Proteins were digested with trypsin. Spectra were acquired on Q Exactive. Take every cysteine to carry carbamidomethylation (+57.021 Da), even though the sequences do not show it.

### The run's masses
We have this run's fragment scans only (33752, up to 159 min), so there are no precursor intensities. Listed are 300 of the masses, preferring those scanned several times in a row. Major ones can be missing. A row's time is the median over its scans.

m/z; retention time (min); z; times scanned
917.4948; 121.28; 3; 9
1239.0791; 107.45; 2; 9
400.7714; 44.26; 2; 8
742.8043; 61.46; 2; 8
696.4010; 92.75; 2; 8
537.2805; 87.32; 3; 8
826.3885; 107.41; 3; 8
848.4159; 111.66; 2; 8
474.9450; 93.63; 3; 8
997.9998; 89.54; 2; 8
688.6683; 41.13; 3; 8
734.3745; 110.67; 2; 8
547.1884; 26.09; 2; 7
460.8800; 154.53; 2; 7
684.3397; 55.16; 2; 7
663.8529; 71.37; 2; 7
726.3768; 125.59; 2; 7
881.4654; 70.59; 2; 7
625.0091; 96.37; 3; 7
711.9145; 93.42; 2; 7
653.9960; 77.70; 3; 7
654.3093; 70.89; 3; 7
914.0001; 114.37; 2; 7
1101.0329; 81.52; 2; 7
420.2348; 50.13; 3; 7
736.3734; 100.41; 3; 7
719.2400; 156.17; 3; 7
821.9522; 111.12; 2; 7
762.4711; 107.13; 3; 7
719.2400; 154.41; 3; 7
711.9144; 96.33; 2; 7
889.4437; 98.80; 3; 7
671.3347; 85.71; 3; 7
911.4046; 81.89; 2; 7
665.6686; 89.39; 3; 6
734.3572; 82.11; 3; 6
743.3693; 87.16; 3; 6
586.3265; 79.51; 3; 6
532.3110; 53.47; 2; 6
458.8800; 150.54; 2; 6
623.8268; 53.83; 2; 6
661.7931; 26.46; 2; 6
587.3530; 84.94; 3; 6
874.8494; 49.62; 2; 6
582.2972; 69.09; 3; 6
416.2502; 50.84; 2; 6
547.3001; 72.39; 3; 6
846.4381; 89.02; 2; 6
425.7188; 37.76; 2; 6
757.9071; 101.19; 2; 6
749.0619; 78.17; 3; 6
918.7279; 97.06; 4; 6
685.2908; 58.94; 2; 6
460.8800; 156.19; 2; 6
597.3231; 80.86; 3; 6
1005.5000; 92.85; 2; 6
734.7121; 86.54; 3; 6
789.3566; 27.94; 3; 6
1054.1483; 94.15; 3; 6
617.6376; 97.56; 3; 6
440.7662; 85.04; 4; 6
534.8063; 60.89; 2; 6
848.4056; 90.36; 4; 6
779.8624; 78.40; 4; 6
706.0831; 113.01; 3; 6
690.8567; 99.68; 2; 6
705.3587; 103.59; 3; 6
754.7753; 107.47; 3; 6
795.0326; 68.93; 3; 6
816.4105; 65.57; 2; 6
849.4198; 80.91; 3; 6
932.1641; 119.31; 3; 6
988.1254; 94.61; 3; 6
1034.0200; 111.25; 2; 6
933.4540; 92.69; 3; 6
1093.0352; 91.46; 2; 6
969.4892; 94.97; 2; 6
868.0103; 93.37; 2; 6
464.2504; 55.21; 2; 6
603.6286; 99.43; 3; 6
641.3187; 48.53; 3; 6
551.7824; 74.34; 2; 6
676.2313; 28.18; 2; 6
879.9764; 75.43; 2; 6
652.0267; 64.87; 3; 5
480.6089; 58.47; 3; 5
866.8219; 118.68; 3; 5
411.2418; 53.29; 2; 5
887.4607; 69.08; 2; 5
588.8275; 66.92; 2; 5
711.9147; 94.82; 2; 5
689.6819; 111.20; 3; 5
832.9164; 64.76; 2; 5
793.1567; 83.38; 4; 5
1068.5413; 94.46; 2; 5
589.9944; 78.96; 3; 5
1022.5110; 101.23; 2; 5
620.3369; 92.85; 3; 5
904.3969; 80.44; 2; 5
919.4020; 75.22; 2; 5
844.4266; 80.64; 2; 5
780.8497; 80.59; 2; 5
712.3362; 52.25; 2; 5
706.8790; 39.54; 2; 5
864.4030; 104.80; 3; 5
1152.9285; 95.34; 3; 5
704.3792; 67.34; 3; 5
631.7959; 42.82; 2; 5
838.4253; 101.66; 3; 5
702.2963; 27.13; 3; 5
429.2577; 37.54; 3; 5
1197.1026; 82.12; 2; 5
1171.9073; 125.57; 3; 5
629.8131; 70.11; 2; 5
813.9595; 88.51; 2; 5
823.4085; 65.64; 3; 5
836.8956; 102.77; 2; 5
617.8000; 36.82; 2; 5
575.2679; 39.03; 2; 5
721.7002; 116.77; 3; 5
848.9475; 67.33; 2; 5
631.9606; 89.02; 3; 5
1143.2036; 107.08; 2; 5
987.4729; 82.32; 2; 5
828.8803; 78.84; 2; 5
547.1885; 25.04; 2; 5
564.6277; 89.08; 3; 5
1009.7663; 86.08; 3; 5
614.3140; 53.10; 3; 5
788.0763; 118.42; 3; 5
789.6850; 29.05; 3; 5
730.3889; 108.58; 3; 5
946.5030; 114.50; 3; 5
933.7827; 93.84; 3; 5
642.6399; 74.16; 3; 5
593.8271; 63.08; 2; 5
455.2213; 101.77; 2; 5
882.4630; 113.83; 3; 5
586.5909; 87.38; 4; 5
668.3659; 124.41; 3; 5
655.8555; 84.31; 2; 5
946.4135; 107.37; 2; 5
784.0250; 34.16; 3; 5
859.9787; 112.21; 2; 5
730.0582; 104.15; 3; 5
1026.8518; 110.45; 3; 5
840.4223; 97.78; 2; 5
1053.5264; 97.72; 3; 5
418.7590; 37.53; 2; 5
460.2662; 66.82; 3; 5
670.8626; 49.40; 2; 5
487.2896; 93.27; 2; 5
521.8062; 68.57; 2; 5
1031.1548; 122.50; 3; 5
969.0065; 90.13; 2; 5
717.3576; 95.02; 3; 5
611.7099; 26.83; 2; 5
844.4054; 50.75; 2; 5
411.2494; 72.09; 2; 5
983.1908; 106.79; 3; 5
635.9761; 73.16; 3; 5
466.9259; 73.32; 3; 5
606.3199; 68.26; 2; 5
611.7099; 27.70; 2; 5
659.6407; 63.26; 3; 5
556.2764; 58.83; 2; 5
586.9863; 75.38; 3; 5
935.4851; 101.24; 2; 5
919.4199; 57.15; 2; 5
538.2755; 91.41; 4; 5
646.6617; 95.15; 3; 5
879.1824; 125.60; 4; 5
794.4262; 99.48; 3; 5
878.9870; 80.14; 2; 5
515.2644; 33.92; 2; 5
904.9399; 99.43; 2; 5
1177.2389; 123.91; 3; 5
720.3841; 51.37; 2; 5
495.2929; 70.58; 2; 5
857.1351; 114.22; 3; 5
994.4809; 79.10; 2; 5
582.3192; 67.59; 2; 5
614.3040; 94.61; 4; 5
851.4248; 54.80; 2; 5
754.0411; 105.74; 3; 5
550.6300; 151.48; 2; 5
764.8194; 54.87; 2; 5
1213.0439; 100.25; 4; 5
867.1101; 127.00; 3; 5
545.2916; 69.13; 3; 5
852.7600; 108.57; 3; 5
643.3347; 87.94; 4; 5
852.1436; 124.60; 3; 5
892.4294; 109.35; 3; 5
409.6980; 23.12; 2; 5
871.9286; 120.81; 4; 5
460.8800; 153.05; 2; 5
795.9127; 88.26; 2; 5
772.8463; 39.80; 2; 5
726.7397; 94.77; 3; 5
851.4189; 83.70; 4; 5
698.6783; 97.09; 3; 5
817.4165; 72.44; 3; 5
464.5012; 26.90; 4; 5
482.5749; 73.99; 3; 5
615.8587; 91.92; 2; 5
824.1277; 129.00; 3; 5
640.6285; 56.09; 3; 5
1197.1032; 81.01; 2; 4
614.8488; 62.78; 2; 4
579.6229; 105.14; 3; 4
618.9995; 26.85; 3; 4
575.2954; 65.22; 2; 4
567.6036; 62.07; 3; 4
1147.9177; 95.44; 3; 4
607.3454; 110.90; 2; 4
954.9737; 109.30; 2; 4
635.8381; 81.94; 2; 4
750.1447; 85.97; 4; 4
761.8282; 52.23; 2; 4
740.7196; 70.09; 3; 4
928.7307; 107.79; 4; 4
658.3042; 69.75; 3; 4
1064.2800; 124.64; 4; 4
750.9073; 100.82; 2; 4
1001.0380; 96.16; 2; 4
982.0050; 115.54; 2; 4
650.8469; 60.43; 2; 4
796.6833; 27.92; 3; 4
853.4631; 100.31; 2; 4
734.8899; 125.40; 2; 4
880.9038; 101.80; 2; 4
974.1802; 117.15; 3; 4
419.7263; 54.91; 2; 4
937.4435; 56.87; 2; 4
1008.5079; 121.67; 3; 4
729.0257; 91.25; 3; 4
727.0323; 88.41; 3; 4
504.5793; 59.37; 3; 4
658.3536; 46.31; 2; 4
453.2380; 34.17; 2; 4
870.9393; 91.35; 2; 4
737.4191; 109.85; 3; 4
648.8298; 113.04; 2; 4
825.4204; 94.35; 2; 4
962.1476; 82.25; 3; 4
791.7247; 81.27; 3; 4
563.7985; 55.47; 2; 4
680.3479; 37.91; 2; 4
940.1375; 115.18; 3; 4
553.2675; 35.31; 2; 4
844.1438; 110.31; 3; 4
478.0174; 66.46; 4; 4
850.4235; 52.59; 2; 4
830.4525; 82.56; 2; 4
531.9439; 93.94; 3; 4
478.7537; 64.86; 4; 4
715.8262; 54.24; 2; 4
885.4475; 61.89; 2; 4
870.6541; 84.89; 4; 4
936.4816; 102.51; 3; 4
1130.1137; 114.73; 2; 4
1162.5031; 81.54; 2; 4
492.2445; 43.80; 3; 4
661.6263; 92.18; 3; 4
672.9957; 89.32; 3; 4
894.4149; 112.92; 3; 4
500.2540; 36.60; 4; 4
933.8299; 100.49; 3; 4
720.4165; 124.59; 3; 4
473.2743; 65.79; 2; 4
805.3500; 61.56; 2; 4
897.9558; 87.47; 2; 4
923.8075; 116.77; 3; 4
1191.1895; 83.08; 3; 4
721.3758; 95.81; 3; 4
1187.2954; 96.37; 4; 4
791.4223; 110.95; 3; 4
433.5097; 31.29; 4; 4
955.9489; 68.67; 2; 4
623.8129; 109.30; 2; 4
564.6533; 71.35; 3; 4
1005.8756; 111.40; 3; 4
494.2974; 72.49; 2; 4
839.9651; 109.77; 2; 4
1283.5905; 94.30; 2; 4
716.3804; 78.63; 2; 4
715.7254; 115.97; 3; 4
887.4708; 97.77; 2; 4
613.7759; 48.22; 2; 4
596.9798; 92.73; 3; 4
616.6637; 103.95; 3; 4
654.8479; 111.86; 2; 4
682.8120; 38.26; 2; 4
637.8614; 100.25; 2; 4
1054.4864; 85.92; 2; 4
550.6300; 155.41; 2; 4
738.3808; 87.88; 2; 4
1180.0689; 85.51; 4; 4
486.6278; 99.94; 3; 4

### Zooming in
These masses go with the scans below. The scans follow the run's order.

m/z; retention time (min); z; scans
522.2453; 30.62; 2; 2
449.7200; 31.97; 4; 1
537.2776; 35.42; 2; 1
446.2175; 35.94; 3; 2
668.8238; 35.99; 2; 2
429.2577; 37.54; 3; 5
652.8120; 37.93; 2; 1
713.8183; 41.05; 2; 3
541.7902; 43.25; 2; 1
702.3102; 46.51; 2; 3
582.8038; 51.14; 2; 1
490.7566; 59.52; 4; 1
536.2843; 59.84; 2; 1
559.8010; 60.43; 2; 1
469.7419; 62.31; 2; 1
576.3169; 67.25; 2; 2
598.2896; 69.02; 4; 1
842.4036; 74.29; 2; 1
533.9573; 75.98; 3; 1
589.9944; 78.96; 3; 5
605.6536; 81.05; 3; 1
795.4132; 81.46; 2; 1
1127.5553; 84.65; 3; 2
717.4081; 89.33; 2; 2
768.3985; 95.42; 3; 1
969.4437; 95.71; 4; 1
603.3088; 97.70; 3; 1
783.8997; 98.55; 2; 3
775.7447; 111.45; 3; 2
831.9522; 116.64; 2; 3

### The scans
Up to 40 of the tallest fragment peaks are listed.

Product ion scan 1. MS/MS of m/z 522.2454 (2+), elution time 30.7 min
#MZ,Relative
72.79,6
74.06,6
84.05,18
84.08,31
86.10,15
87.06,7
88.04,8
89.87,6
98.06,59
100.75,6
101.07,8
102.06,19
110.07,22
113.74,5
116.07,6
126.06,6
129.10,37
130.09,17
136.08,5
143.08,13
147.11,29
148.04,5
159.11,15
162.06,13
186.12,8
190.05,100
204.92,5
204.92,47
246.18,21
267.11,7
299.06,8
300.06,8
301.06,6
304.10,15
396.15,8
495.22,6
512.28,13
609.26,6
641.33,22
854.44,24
Peptide candidates:
  [+42.0106]-M[+15.9949]NVEHEVK	99%
Assigned peaks: b_1 = 190.05, y_1-H2O = 129.10, immonium K-NH3 = 84.08, y_1 = 147.11, y_7 = 854.44, y_5 = 641.33, immonium H = 110.07, y_2 = 246.18, immonium E = 102.06, immonium E-H2O = 84.05, y_1-NH3 = 130.09, b_2 = 304.10, y_4 = 512.28, a_1 = 162.06, int EHE = 396.15, int EH = 267.11, immonium N = 87.06, int VEHE = 495.22

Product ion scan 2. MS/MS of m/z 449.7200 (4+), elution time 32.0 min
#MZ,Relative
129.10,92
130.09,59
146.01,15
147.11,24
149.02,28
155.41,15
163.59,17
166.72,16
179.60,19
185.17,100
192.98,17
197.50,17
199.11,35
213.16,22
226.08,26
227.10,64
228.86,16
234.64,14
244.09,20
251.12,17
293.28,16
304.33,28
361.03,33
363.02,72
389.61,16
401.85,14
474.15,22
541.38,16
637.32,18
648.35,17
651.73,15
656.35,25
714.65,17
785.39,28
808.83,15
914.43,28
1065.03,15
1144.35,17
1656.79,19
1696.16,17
Peptide candidates: unidentified

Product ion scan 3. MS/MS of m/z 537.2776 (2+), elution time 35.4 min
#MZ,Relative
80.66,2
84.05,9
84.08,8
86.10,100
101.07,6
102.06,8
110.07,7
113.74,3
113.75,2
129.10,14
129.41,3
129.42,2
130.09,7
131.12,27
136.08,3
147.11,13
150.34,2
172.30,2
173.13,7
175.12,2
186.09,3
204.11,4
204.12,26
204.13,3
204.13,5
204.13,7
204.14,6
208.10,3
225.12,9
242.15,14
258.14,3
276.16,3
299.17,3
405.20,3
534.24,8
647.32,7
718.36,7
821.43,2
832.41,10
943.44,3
Peptide candidates:
  LQNALEEEK	99%
Assigned peaks: immonium L/I = 86.10, b_2 = 242.15, y_1-H2O = 129.10, y_1 = 147.11, y_7 = 832.41, immonium E-H2O = 84.05, b_2-NH3 = 225.12, immonium K-NH3 = 84.08, y_4 = 534.24, immonium E = 102.06, y_1-NH3 = 130.09, y_6 = 718.36, y_5 = 647.32, immonium Q = 101.07, y_3 = 405.20, int NA = 186.09, int NAL = 299.17, y_8-NH3 = 943.44, y_2 = 276.16, y_2-H2O = 258.14

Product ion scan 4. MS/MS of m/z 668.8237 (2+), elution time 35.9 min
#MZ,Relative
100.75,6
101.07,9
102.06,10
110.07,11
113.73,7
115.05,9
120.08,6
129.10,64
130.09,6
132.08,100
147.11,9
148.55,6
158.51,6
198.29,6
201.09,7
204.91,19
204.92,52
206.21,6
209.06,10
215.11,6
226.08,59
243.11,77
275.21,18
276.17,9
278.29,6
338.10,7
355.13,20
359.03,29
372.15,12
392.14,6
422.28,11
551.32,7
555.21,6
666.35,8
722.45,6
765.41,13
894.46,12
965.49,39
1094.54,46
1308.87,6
Peptide candidates:
  NQEAEVDEFKK	99%
Assigned peaks: b_2 = 243.11, y_1-H2O = 129.10, b_2-NH3 = 226.08, y_9 = 1094.54, y_8 = 965.49, b_3-NH3 = 355.13, y_2 = 275.21, y_6 = 765.41, b_3 = 372.15, y_7 = 894.46, y_3 = 422.28, immonium E = 102.06, y_1 = 147.11, immonium Q = 101.07, int FK = 276.17, y_5 = 666.35, int EA = 201.09, y_4 = 551.32, y_1-NH3 = 130.09, int DEF = 392.14, a_2 = 215.11, immonium F = 120.08, b_5-NH3 = 555.21

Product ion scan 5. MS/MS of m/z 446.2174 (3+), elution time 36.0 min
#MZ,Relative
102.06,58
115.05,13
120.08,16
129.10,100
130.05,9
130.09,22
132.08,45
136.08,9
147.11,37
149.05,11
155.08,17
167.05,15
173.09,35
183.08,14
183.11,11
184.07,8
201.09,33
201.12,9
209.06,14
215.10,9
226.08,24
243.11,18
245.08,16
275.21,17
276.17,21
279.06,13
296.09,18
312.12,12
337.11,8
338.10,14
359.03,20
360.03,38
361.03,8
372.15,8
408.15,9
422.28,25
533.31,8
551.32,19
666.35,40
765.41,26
Same neutral mass as scan 4, in a different charge state and at about the same time. Recurring here: scan 4's b_2, b_3, y_1, y_2, y_3, y_4, y_5 and y_6.
Peptide candidates:
  NQEAEVDEFKK	99%
Assigned peaks: y_1-H2O = 129.10, immonium E = 102.06, y_5 = 666.35, y_1 = 147.11, y_6 = 765.41, y_3 = 422.28, b_2-NH3 = 226.08, y_1-NH3 = 130.09, y_4 = 551.32, b_2 = 243.11, y_2 = 275.21, immonium F = 120.08, y_4-H2O = 533.31, b_3 = 372.15

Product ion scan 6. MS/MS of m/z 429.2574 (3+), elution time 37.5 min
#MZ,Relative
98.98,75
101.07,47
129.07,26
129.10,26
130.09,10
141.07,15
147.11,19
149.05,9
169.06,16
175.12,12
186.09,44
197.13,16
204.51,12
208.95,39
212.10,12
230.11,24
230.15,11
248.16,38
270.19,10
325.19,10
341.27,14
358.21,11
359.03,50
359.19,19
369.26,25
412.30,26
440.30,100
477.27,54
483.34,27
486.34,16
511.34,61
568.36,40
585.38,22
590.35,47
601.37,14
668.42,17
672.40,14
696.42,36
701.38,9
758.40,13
Peptide candidates:
  RLVAAGQLTQTK	99%
Assigned peaks: b_4 = 440.30, b_5 = 511.34, y_4 = 477.27, immonium Q = 101.07, y_5 = 590.35, int GQ = 186.09, b_6 = 568.36, y_2 = 248.16, b_7 = 696.42, a_5 = 483.34, int AG = 129.07, y_1-H2O = 129.10, a_4 = 412.30, b_3 = 369.26, int TQ = 230.11, y_3-NH3 = 359.19, y_1 = 147.11, a_7 = 668.42, a_3 = 341.27, y_7-NH3 = 758.40, int TQ-H2O = 212.10, y_2-H2O = 230.15, y_3-H2O = 358.21, y_1-NH3 = 130.09, b_2 = 270.19, y_6-NH3 = 701.38

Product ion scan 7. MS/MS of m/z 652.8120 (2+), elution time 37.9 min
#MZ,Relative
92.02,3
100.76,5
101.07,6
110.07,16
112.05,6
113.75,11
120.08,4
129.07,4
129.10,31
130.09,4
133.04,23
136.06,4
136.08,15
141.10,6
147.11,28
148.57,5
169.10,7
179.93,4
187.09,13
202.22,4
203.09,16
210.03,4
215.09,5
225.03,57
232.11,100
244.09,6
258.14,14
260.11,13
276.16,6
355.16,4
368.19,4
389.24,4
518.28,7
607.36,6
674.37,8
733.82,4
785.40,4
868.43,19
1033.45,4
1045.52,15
Peptide candidates:
  CVDQQGVEIEK	99%
Assigned peaks: a_2 = 232.11, y_1-H2O = 129.10, y_1 = 147.11, a_1 = 133.04, y_9 = 1045.52, y_2-H2O = 258.14, b_2 = 260.11, y_6 = 674.37, y_4 = 518.28, immonium Q = 101.07, y_2 = 276.16, int DQ = 244.09, y_7-NH3 = 785.40, y_3 = 389.24, y_1-NH3 = 130.09

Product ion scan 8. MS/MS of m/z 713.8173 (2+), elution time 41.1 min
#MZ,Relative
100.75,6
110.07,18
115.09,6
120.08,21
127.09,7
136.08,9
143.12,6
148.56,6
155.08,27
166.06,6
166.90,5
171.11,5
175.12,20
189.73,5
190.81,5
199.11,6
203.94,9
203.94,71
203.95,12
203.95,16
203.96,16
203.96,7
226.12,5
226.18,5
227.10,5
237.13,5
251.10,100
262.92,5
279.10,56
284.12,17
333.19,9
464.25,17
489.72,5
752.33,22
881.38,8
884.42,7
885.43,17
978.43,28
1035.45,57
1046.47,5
Peptide candidates:
  DYLGPECQSTTR	99%
Assigned peaks: a_2 = 251.10, y_9 = 1035.45, b_2 = 279.10, y_8 = 978.43, int GP = 155.08, y_6 = 752.33, y_1 = 175.12, int GPE = 284.12, y_4 = 464.25, immonium Y = 136.08, y_7 = 881.38, int GP-CO = 127.09, int LG-CO = 143.12, int PE-CO = 199.11, int LG = 171.11, y_8++ = 489.72, int PE = 227.10

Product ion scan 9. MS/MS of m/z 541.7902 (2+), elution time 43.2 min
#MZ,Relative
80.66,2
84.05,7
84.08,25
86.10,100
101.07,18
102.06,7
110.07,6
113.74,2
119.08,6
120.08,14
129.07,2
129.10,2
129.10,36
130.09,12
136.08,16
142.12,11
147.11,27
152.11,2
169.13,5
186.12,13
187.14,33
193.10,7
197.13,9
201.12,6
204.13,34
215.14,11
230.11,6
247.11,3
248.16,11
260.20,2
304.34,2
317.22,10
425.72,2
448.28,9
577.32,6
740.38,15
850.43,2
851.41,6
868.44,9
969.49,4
Peptide candidates:
  LTQYESLTK	99%
Assigned peaks: immonium L/I = 86.10, y_1-H2O = 129.10, a_2 = 187.14, y_1 = 147.11, immonium K-NH3 = 84.08, immonium Q = 101.07, immonium Y = 136.08, y_6 = 740.38, y_1-NH3 = 130.09, b_2 = 215.14, y_2 = 248.16, b_2-H2O = 197.13, y_4 = 448.28, y_7 = 868.44, immonium E = 102.06, immonium E-H2O = 84.05, int SL = 201.12, y_5 = 577.32, y_7-NH3 = 851.41, int TQ = 230.11, y_8 = 969.49, y_7-H2O = 850.43, y_7-H2O++ = 425.72

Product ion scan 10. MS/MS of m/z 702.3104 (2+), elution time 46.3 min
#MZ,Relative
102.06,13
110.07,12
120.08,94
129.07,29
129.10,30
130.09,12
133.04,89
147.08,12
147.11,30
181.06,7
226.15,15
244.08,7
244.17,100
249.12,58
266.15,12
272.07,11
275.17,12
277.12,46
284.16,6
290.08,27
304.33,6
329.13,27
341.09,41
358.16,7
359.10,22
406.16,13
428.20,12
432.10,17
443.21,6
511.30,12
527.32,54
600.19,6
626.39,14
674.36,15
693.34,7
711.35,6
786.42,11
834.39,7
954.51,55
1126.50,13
Peptide candidates:
  FEEYCYHVGAK isolated at M+1	99%
Assigned peaks: immonium F = 120.08, immonium C(cam) = 133.04, a_2 = 249.12, b_2 = 277.12, y_1 = 147.11, y_1-H2O = 129.10, y_6 = 674.36, y_9 = 1126.50, b_3 = 406.16, immonium E = 102.06, immonium H = 110.07, y_1-NH3 = 130.09, y_3 = 275.17, y_5 = 511.30, y_7 = 834.39

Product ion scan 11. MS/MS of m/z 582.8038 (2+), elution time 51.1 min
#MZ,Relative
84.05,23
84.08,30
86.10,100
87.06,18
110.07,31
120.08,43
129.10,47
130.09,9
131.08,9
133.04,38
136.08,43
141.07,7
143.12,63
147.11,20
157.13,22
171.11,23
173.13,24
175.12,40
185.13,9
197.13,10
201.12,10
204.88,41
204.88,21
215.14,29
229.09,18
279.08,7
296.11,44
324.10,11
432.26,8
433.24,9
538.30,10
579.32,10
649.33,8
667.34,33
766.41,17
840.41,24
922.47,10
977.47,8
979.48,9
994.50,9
Peptide candidates:
  AVNNVESLYR	99%
Assigned peaks: immonium L/I = 86.10, a_2 = 143.12, immonium Y = 136.08, y_1 = 175.12, y_5 = 667.34, b_2 = 171.11, immonium E-H2O = 84.05, immonium N = 87.06, y_6 = 766.41, y_4 = 538.30, y_8 = 994.50, y_5-H2O = 649.33, y_8-NH3 = 977.47

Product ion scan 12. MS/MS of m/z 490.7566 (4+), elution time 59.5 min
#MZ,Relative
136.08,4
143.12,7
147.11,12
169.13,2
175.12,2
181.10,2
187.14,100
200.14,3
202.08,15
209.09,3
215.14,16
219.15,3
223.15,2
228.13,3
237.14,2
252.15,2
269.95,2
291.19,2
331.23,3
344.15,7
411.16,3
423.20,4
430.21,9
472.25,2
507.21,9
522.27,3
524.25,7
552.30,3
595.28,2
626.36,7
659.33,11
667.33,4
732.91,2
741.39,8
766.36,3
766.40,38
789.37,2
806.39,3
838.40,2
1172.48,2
Peptide candidates:
  DGLHVHFVSNIDGTHLAK	90%
Assigned peaks: y_1 = 147.11, b_6 = 659.33, y_7 = 741.39, y_6 = 626.36, b_4 = 423.20, y_3 = 331.23, b_7 = 806.39, b_5 = 522.27, y_2-H2O = 200.14

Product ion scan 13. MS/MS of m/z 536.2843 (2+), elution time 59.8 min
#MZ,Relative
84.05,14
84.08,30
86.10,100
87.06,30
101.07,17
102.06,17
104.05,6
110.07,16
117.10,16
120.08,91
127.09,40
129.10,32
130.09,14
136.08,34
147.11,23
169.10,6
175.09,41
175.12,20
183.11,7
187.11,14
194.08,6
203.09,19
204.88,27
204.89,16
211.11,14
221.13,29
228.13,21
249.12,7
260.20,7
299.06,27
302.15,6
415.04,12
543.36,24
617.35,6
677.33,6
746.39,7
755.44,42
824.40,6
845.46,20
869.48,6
Peptide candidates:
  AMNPDAILAR	90%
Assigned peaks: immonium L/I = 86.10, y_7 = 755.44, a_2 = 175.09, immonium N = 87.06, y_5 = 543.36, y_1 = 175.12, b_2 = 203.09, immonium M = 104.05, y_8 = 869.48

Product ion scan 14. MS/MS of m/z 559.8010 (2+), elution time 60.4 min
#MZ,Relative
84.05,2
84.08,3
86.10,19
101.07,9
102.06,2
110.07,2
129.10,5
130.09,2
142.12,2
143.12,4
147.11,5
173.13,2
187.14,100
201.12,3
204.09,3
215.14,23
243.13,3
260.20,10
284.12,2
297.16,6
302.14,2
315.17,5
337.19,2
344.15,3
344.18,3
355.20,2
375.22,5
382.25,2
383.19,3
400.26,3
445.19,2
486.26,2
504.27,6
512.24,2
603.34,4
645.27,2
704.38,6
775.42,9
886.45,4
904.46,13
Peptide candidates:
  TLEATVEDLK	99%
Assigned peaks: a_2 = 187.14, b_2 = 215.14, immonium L/I = 86.10, y_8 = 904.46, y_2 = 260.20, y_7 = 775.42, y_6 = 704.38, y_4 = 504.27, y_1 = 147.11, y_3 = 375.22, y_1-H2O = 129.10, y_8-H2O = 886.45, y_5 = 603.34, int TV = 201.12, b_3 = 344.18, int VED = 344.15, int LE = 243.13, immonium K-NH3 = 84.08, int TV-CO = 173.13, y_1-NH3 = 130.09, int EAT-H2O = 284.12, immonium E = 102.06, immonium E-H2O = 84.05, int EAT = 302.14, int TVED = 445.19, y_4-H2O = 486.26

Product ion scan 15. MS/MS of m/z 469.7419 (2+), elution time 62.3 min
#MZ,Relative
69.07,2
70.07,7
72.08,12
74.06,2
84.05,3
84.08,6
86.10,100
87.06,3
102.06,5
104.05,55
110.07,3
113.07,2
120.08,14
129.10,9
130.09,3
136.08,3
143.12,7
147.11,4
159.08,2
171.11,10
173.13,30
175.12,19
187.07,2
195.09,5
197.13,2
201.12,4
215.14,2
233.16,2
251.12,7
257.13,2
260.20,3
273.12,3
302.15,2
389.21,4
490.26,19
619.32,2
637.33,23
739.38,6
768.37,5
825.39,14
Peptide candidates:
  LGMFTVDR	99%
Assigned peaks: immonium L/I = 86.10, immonium M = 104.05, int TV-CO = 173.13, y_5 = 637.33, y_4 = 490.26, y_1 = 175.12, y_7 = 825.39, immonium F = 120.08, immonium V = 72.08, b_2 = 171.11, a_2 = 143.12, y_6 = 768.37, int TV = 201.12, y_3 = 389.21, y_2-NH3 = 273.12, b_3 = 302.15, y_5-H2O = 619.32, immonium T = 74.06

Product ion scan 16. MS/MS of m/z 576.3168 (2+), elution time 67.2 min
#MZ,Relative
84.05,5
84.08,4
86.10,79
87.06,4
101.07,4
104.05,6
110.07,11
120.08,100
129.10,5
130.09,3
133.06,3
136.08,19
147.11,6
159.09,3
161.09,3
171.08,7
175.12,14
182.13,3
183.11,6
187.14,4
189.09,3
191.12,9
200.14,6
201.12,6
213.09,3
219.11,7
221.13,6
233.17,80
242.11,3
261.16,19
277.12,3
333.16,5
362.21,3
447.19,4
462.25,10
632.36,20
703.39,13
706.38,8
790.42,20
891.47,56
Peptide candidates:
  FITSAGLGMVR	99%
Assigned peaks: immonium F = 120.08, a_2 = 233.17, immonium L/I = 86.10, y_9 = 891.47, y_6 = 632.36, y_8 = 790.42, b_2 = 261.16, y_1 = 175.12, y_7 = 703.39, y_4 = 462.25, int TS-H2O = 171.08, immonium M = 104.05, int TS-CO = 161.09, int TS = 189.09, b_3 = 362.21

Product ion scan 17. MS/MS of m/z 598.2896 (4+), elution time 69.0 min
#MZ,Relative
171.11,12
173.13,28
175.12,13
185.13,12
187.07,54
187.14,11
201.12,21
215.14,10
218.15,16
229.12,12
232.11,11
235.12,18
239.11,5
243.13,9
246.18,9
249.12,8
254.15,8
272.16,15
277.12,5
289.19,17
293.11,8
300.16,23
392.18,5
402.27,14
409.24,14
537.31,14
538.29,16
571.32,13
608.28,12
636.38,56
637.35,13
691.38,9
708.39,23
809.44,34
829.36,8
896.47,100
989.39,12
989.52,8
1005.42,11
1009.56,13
Peptide candidates:
  GPGGFHEFCVALEDTHPHLAAK	90%
Assigned peaks: y_6 = 636.38, y_2-NH3 = 201.12, y_3 = 289.19, y_2 = 218.15, y_3-NH3 = 272.16, y_4 = 402.27, b_9 = 989.39, y_9 = 989.52, b_8 = 829.36

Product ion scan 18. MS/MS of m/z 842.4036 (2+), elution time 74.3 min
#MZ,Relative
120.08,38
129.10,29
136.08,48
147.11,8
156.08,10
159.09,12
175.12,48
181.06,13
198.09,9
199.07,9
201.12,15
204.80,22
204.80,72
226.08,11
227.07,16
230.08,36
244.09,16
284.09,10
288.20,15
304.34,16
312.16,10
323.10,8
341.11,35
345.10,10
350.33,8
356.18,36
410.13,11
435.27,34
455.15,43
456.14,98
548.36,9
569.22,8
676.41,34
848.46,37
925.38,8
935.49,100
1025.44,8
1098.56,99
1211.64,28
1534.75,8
Peptide candidates:
  QDGGEVYSGDQIFLR	99%
Assigned peaks: y_8 = 935.49, y_9 = 1098.56, immonium Y = 136.08, y_1 = 175.12, immonium F = 120.08, y_7 = 848.46, int DGG = 230.08, b_4-NH3 = 341.11, y_3 = 435.27, y_5 = 676.41, b_2 = 244.09, b_2-NH3 = 227.07, y_2 = 288.20, b_2-H2O = 226.08, b_3-NH3 = 284.09, y_4 = 548.36, b_6-NH3 = 569.22

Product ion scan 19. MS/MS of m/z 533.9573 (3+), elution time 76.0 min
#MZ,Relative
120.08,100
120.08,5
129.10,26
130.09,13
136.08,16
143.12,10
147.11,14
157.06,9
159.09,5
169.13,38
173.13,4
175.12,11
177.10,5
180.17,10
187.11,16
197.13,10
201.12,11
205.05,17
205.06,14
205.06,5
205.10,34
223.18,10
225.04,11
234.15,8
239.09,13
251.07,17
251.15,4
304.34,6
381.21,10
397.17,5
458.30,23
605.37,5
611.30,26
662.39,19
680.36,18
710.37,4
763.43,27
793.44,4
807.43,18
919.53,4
Peptide candidates:
  VCHLLGIPVTEFSK	99%
Assigned peaks: immonium F = 120.08, y_1-H2O = 129.10, y_5 = 611.30, y_7 = 807.43, b_6 = 680.36, y_1 = 147.11, y_1-NH3 = 130.09, y_3 = 381.21, y_2 = 234.15, b_3 = 397.17, y_6 = 710.37, b_7 = 793.44
Probably co-isolated: FGVTGFPTLK [z=2] - b_2 = 205.10, y_4 = 458.30, y_5 = 605.37, y_6 = 662.39, y_7 = 763.43, y_9 = 919.53

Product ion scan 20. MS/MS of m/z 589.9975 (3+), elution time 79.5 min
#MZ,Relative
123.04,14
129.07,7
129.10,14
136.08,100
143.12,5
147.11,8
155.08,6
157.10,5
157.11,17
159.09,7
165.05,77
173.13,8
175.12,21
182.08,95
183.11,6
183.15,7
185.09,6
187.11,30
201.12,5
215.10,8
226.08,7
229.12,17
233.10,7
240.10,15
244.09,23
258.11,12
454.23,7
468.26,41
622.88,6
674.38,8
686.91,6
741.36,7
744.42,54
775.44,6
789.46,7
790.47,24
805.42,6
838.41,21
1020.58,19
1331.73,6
Peptide candidates: unidentified

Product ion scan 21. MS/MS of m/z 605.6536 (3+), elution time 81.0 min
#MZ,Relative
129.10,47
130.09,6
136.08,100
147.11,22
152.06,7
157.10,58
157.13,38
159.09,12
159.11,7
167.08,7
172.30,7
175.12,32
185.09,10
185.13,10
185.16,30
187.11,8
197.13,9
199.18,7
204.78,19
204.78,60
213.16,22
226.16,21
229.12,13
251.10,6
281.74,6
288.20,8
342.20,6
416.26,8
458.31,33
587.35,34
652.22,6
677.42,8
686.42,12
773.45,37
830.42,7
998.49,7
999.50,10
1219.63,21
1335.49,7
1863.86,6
Peptide candidates:
  SPPKWPDAYSVEGILR	99%
Assigned peaks: immonium Y = 136.08, a_2 = 157.10, y_7 = 773.45, y_5 = 587.35, y_4 = 458.31, y_1 = 175.12, int PK = 226.16, y_11 = 1219.63, int VE = 229.12, y_6 = 686.42, immonium W = 159.09, b_2 = 185.09, y_2 = 288.20, int SV = 187.11, b_2-H2O = 167.08, int SV-CO = 159.11, int YS = 251.10

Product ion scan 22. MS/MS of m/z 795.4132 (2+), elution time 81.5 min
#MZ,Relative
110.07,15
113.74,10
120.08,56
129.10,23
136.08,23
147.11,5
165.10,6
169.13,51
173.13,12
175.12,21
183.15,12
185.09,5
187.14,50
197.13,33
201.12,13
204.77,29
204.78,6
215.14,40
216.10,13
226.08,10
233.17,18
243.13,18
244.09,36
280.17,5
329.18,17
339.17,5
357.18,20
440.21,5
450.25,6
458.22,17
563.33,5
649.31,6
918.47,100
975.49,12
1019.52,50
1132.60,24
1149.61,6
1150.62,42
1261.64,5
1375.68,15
Peptide candidates:
  TLNELTPEEIFQR	99%
Assigned peaks: y_7 = 918.47, immonium F = 120.08, a_2 = 187.14, y_8 = 1019.52, b_2 = 215.14, int NE = 244.09, b_2-H2O = 197.13, y_9 = 1132.60, y_1 = 175.12, int LNE = 357.18, int EL = 243.13, b_3 = 329.18, b_4 = 458.22, y_11 = 1375.68, int NE-CO = 216.10, int NE-H2O = 226.08, y_3 = 450.25, int LNE-H2O = 339.17, y_10 = 1261.64, y_4 = 563.33, b_4-H2O = 440.21

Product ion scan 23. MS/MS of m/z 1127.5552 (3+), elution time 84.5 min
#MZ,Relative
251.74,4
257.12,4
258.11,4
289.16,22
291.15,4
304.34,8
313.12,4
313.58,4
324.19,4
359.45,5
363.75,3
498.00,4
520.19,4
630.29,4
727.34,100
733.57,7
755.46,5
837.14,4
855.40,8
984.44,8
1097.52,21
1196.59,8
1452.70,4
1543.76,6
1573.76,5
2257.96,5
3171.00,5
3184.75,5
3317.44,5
Peptide candidates:
  ESAPPPRPPLPSDEMVEVQQVLEQPPEDNR	90%
Assigned peaks: y_6 = 727.34, y_2 = 289.16, y_9 = 1097.52, y_7 = 855.40, y_8 = 984.44, y_10 = 1196.59, y_12 = 1452.70, int QQ = 257.12, y_5 = 630.29, int EQ = 258.11

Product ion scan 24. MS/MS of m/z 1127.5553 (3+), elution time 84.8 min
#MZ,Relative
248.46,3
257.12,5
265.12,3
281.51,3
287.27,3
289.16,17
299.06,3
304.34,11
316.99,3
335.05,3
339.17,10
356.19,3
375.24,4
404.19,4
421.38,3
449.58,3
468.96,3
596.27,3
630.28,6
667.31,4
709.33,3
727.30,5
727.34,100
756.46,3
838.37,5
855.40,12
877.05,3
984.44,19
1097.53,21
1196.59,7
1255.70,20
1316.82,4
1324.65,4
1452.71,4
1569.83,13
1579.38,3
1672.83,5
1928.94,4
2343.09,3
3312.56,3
Same precursor as scan 23 and at about the same time. Shared peaks include scan 23's y_2, y_5, y_6, y_7, y_8, y_9, y_10 and y_12.
Peptide candidates:
  ESAPPPRPPLPSDEMVEVQQVLEQPPEDNR	90%
Assigned peaks: y_6 = 727.34, y_9 = 1097.53, y_8 = 984.44, y_2 = 289.16, y_7 = 855.40, y_10 = 1196.59, y_5 = 630.28, int QQ = 257.12, y_7-NH3 = 838.37, y_11 = 1324.65, y_12 = 1452.71, b_18 = 1928.94, y_3 = 404.19, int VQQ = 356.19, y_6-H2O = 709.33

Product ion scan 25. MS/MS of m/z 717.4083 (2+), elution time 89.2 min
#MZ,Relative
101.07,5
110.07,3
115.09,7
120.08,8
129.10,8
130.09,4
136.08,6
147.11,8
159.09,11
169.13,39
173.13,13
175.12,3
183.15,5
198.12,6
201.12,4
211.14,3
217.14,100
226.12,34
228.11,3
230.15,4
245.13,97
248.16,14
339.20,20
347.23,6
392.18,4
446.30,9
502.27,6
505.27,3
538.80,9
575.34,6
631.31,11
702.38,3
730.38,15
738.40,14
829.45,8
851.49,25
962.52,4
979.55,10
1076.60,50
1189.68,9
Peptide candidates:
  IMLPQLYEVVTK	99%
Assigned peaks: a_2 = 217.14, b_2 = 245.13, y_9 = 1076.60, int PQ = 226.12, y_7 = 851.49, int LPQ = 339.20, int PQLYEV = 730.38, y_6 = 738.40, y_2 = 248.16, int VT-CO = 173.13, int PQLYE = 631.31, y_8 = 979.55, y_4 = 446.30, y_10 = 1189.68, y_9++ = 538.80, y_1-H2O = 129.10, y_1 = 147.11, y_3 = 347.23, int PQLY = 502.27, int PQ-CO = 198.12, immonium Y = 136.08, y_5 = 575.34, int LP-CO = 183.15, immonium Q = 101.07, int VT = 201.12, y_8-NH3 = 962.52, y_2-H2O = 230.15, y_1-NH3 = 130.09, int YEV = 392.18, int LYEV = 505.27, int LP = 211.14

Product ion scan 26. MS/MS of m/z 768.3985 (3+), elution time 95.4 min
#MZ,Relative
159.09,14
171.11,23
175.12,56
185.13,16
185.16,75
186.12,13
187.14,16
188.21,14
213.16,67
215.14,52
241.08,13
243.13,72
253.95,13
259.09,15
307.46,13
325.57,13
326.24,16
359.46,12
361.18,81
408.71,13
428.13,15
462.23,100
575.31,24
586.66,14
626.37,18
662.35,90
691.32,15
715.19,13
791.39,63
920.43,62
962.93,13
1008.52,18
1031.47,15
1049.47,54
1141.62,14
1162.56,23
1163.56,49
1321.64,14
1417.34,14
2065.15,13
Peptide candidates:
  VIIWNTTDVVLEEESITGER	99%
Assigned peaks: y_4 = 462.23, y_6 = 662.35, y_3 = 361.18, a_2 = 185.16, int LE = 243.13, b_2 = 213.16, y_7 = 791.39, y_8 = 920.43, y_1 = 175.12, y_9 = 1049.47, int IT = 215.14, y_5 = 575.31, y_10 = 1162.56, b_5 = 626.37, b_3 = 326.24, int IT-CO = 187.14, y_9-H2O = 1031.47, int EE = 259.09, immonium W = 159.09, b_10 = 1141.62, int EE-H2O = 241.08

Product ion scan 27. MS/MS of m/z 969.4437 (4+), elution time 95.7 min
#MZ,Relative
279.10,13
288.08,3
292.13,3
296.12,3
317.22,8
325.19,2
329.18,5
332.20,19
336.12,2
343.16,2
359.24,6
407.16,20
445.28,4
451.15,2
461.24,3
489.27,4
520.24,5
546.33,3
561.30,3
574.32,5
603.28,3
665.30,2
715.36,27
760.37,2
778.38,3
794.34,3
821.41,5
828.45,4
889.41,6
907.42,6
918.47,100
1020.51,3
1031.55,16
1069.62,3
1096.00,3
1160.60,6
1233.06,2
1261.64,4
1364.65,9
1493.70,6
Peptide candidates:
  DYQLTNIDDGYLCLMDDGGDMREDLKIPEGDLGK	90%
Assigned peaks: y_7 = 715.36, b_3 = 407.16, b_2 = 279.10, y_3 = 317.22, b_4 = 520.24, int LTN = 329.18, y_8 = 828.45, y_5 = 489.27, int DDG = 288.08, y_10 = 1069.62, y_20++ = 1096.00, b_5-H2O = 603.28, int NID = 343.16, int DDGY = 451.15, int DGY = 336.12

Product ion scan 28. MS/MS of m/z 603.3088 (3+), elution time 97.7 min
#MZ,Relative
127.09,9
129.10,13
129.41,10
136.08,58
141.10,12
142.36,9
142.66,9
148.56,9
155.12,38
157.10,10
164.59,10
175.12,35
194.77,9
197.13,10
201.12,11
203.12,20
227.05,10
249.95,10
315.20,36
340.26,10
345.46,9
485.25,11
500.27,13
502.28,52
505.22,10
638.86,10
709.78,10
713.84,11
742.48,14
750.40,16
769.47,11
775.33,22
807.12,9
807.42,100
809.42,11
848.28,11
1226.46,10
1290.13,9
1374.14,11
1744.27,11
Peptide candidates:
  ICDSALDLIGFTPMVR	90%
Assigned peaks: y_7 = 807.42, y_4 = 502.28, y_1 = 175.12, b_7 = 775.33, y_6 = 750.40, y_4-NH3 = 485.25

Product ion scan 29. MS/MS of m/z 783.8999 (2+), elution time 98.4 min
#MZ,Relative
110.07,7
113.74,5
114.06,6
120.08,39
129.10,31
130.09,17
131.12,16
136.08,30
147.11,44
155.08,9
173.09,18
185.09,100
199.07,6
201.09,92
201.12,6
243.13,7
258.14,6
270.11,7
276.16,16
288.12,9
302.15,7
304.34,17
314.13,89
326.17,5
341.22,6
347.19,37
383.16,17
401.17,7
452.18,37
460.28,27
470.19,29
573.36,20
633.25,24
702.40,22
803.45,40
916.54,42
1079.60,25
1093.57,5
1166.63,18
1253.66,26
Peptide candidates:
  [+42.0106]-AAESSYLTELLAEK	99%
Assigned peaks: b_2 = 185.09, int AE = 201.09, b_3 = 314.13, y_1 = 147.11, y_8 = 916.54, y_7 = 803.45, y_3 = 347.19, y_1-H2O = 129.10, immonium Y = 136.08, b_5-H2O = 470.19, y_4 = 460.28, y_11 = 1253.66, y_9 = 1079.60, b_6-H2O = 633.25, y_6 = 702.40, y_5 = 573.36, y_10 = 1166.63, int AE-CO = 173.09, y_1-NH3 = 130.09, b_4-H2O = 383.16, y_2 = 276.16, int AES = 288.12, int AES-H2O = 270.11, int EL = 243.13, b_4 = 401.17, y_2-H2O = 258.14, b_1 = 114.06

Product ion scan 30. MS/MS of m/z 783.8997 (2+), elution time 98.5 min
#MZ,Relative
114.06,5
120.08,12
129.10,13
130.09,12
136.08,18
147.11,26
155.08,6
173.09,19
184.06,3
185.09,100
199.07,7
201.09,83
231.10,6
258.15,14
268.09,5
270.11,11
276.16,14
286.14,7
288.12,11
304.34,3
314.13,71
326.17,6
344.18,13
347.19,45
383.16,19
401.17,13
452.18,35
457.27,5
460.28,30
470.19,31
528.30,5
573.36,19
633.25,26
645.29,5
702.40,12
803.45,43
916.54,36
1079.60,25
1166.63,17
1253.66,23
The same precursor as scan 29 and at about the same time. Shared peaks include scan 29's y_4, y_5, y_6, y_7, y_8, y_9, y_10 and y_11.
Peptide candidates:
  [+42.0106]-AAESSYLTELLAEK	99%
Assigned peaks: b_2 = 185.09, int AE = 201.09, b_3 = 314.13, y_3 = 347.19, y_7 = 803.45, y_8 = 916.54, b_5-H2O = 470.19, y_4 = 460.28, b_6-H2O = 633.25, y_1 = 147.11, y_9 = 1079.60, y_11 = 1253.66, b_4-H2O = 383.16, y_5 = 573.36, int AE-CO = 173.09, immonium Y = 136.08, y_10 = 1166.63, y_2-H2O = 258.15, y_2 = 276.16, y_1-H2O = 129.10, int LTE = 344.18, b_4 = 401.17, y_6 = 702.40, y_1-NH3 = 130.09, int AES-H2O = 270.11, int AES = 288.12, a_3 = 286.14, int LTE-H2O = 326.17, int TE = 231.10, int LTEL = 457.27, b_1 = 114.06

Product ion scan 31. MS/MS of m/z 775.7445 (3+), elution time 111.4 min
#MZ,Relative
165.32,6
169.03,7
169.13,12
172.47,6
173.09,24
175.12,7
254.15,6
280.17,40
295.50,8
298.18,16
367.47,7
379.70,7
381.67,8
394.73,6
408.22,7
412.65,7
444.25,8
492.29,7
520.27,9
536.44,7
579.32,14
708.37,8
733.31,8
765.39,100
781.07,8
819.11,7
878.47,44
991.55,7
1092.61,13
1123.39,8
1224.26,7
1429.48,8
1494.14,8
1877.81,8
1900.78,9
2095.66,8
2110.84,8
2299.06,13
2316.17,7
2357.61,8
Peptide candidates:
  TAISALEYGMPVTLIGESVFAR	90%
Assigned peaks: y_7 = 765.39, y_8 = 878.47, int PVT-H2O = 280.17, b_2 = 173.09, int PVT = 298.18, y_5 = 579.32, y_10 = 1092.61, b_5 = 444.25, y_6 = 708.37, y_9 = 991.55, y_1 = 175.12, y_4 = 492.29

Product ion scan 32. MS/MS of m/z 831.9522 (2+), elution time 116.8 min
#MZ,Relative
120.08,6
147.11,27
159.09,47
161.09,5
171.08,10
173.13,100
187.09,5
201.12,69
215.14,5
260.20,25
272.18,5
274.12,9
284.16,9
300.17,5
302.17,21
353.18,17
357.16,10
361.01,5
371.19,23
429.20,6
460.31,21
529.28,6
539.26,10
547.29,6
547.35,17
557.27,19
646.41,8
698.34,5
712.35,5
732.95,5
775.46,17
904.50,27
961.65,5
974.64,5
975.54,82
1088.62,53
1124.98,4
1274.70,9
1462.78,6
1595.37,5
Peptide candidates:
  SITSWLAEEVSTVIK	99%
Assigned peaks: a_2 = 173.13, y_9 = 975.54, b_2 = 201.12, y_10 = 1088.62, immonium W = 159.09, y_1 = 147.11, y_8 = 904.50, y_2 = 260.20, b_4-H2O = 371.19, b_3 = 302.17, y_4 = 460.31, b_5-H2O = 557.27, y_5 = 547.35, y_7 = 775.46, int SW = 274.12, y_11 = 1274.70, b_3-H2O = 284.16, y_6 = 646.41, int AEEV = 429.20, y_13 = 1462.78, int WL-CO = 272.18, int WL = 300.17, int IT = 215.14

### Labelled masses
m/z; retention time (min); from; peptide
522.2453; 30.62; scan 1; [+42.0106]-M[+15.9949]NVEHEVK
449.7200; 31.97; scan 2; unlabelled
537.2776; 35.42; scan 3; LQNALEEEK
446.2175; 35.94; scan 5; NQEAEVDEFKK
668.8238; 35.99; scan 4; NQEAEVDEFKK
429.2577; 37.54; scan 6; RLVAAGQLTQTK
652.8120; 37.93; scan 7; CVDQQGVEIEK
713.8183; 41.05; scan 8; DYLGPECQSTTR
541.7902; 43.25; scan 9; LTQYESLTK
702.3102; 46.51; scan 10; FEEYCYHVGAK isolated at M+1
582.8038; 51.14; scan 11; AVNNVESLYR
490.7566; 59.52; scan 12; DGLHVHFVSNIDGTHLAK
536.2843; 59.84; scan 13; AMNPDAILAR
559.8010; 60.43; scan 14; TLEATVEDLK
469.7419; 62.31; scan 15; LGMFTVDR
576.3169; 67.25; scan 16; FITSAGLGMVR
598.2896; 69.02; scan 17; GPGGFHEFCVALEDTHPHLAAK
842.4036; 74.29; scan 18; QDGGEVYSGDQIFLR
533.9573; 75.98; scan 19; VCHLLGIPVTEFSK
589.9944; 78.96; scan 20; unlabelled
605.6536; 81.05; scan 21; SPPKWPDAYSVEGILR
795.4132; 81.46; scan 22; TLNELTPEEIFQR
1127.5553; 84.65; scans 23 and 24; ESAPPPRPPLPSDEMVEVQQVLEQPPEDNR
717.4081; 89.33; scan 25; IMLPQLYEVVTK
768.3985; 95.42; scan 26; VIIWNTTDVVLEEESITGER
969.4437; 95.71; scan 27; DYQLTNIDDGYLCLMDDGGDMREDLKIPEGDLGK
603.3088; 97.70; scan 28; ICDSALDLIGFTPMVR
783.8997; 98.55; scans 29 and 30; [+42.0106]-AAESSYLTELLAEK
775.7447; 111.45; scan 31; TAISALEYGMPVTLIGESVFAR
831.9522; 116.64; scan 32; SITSWLAEEVSTVIK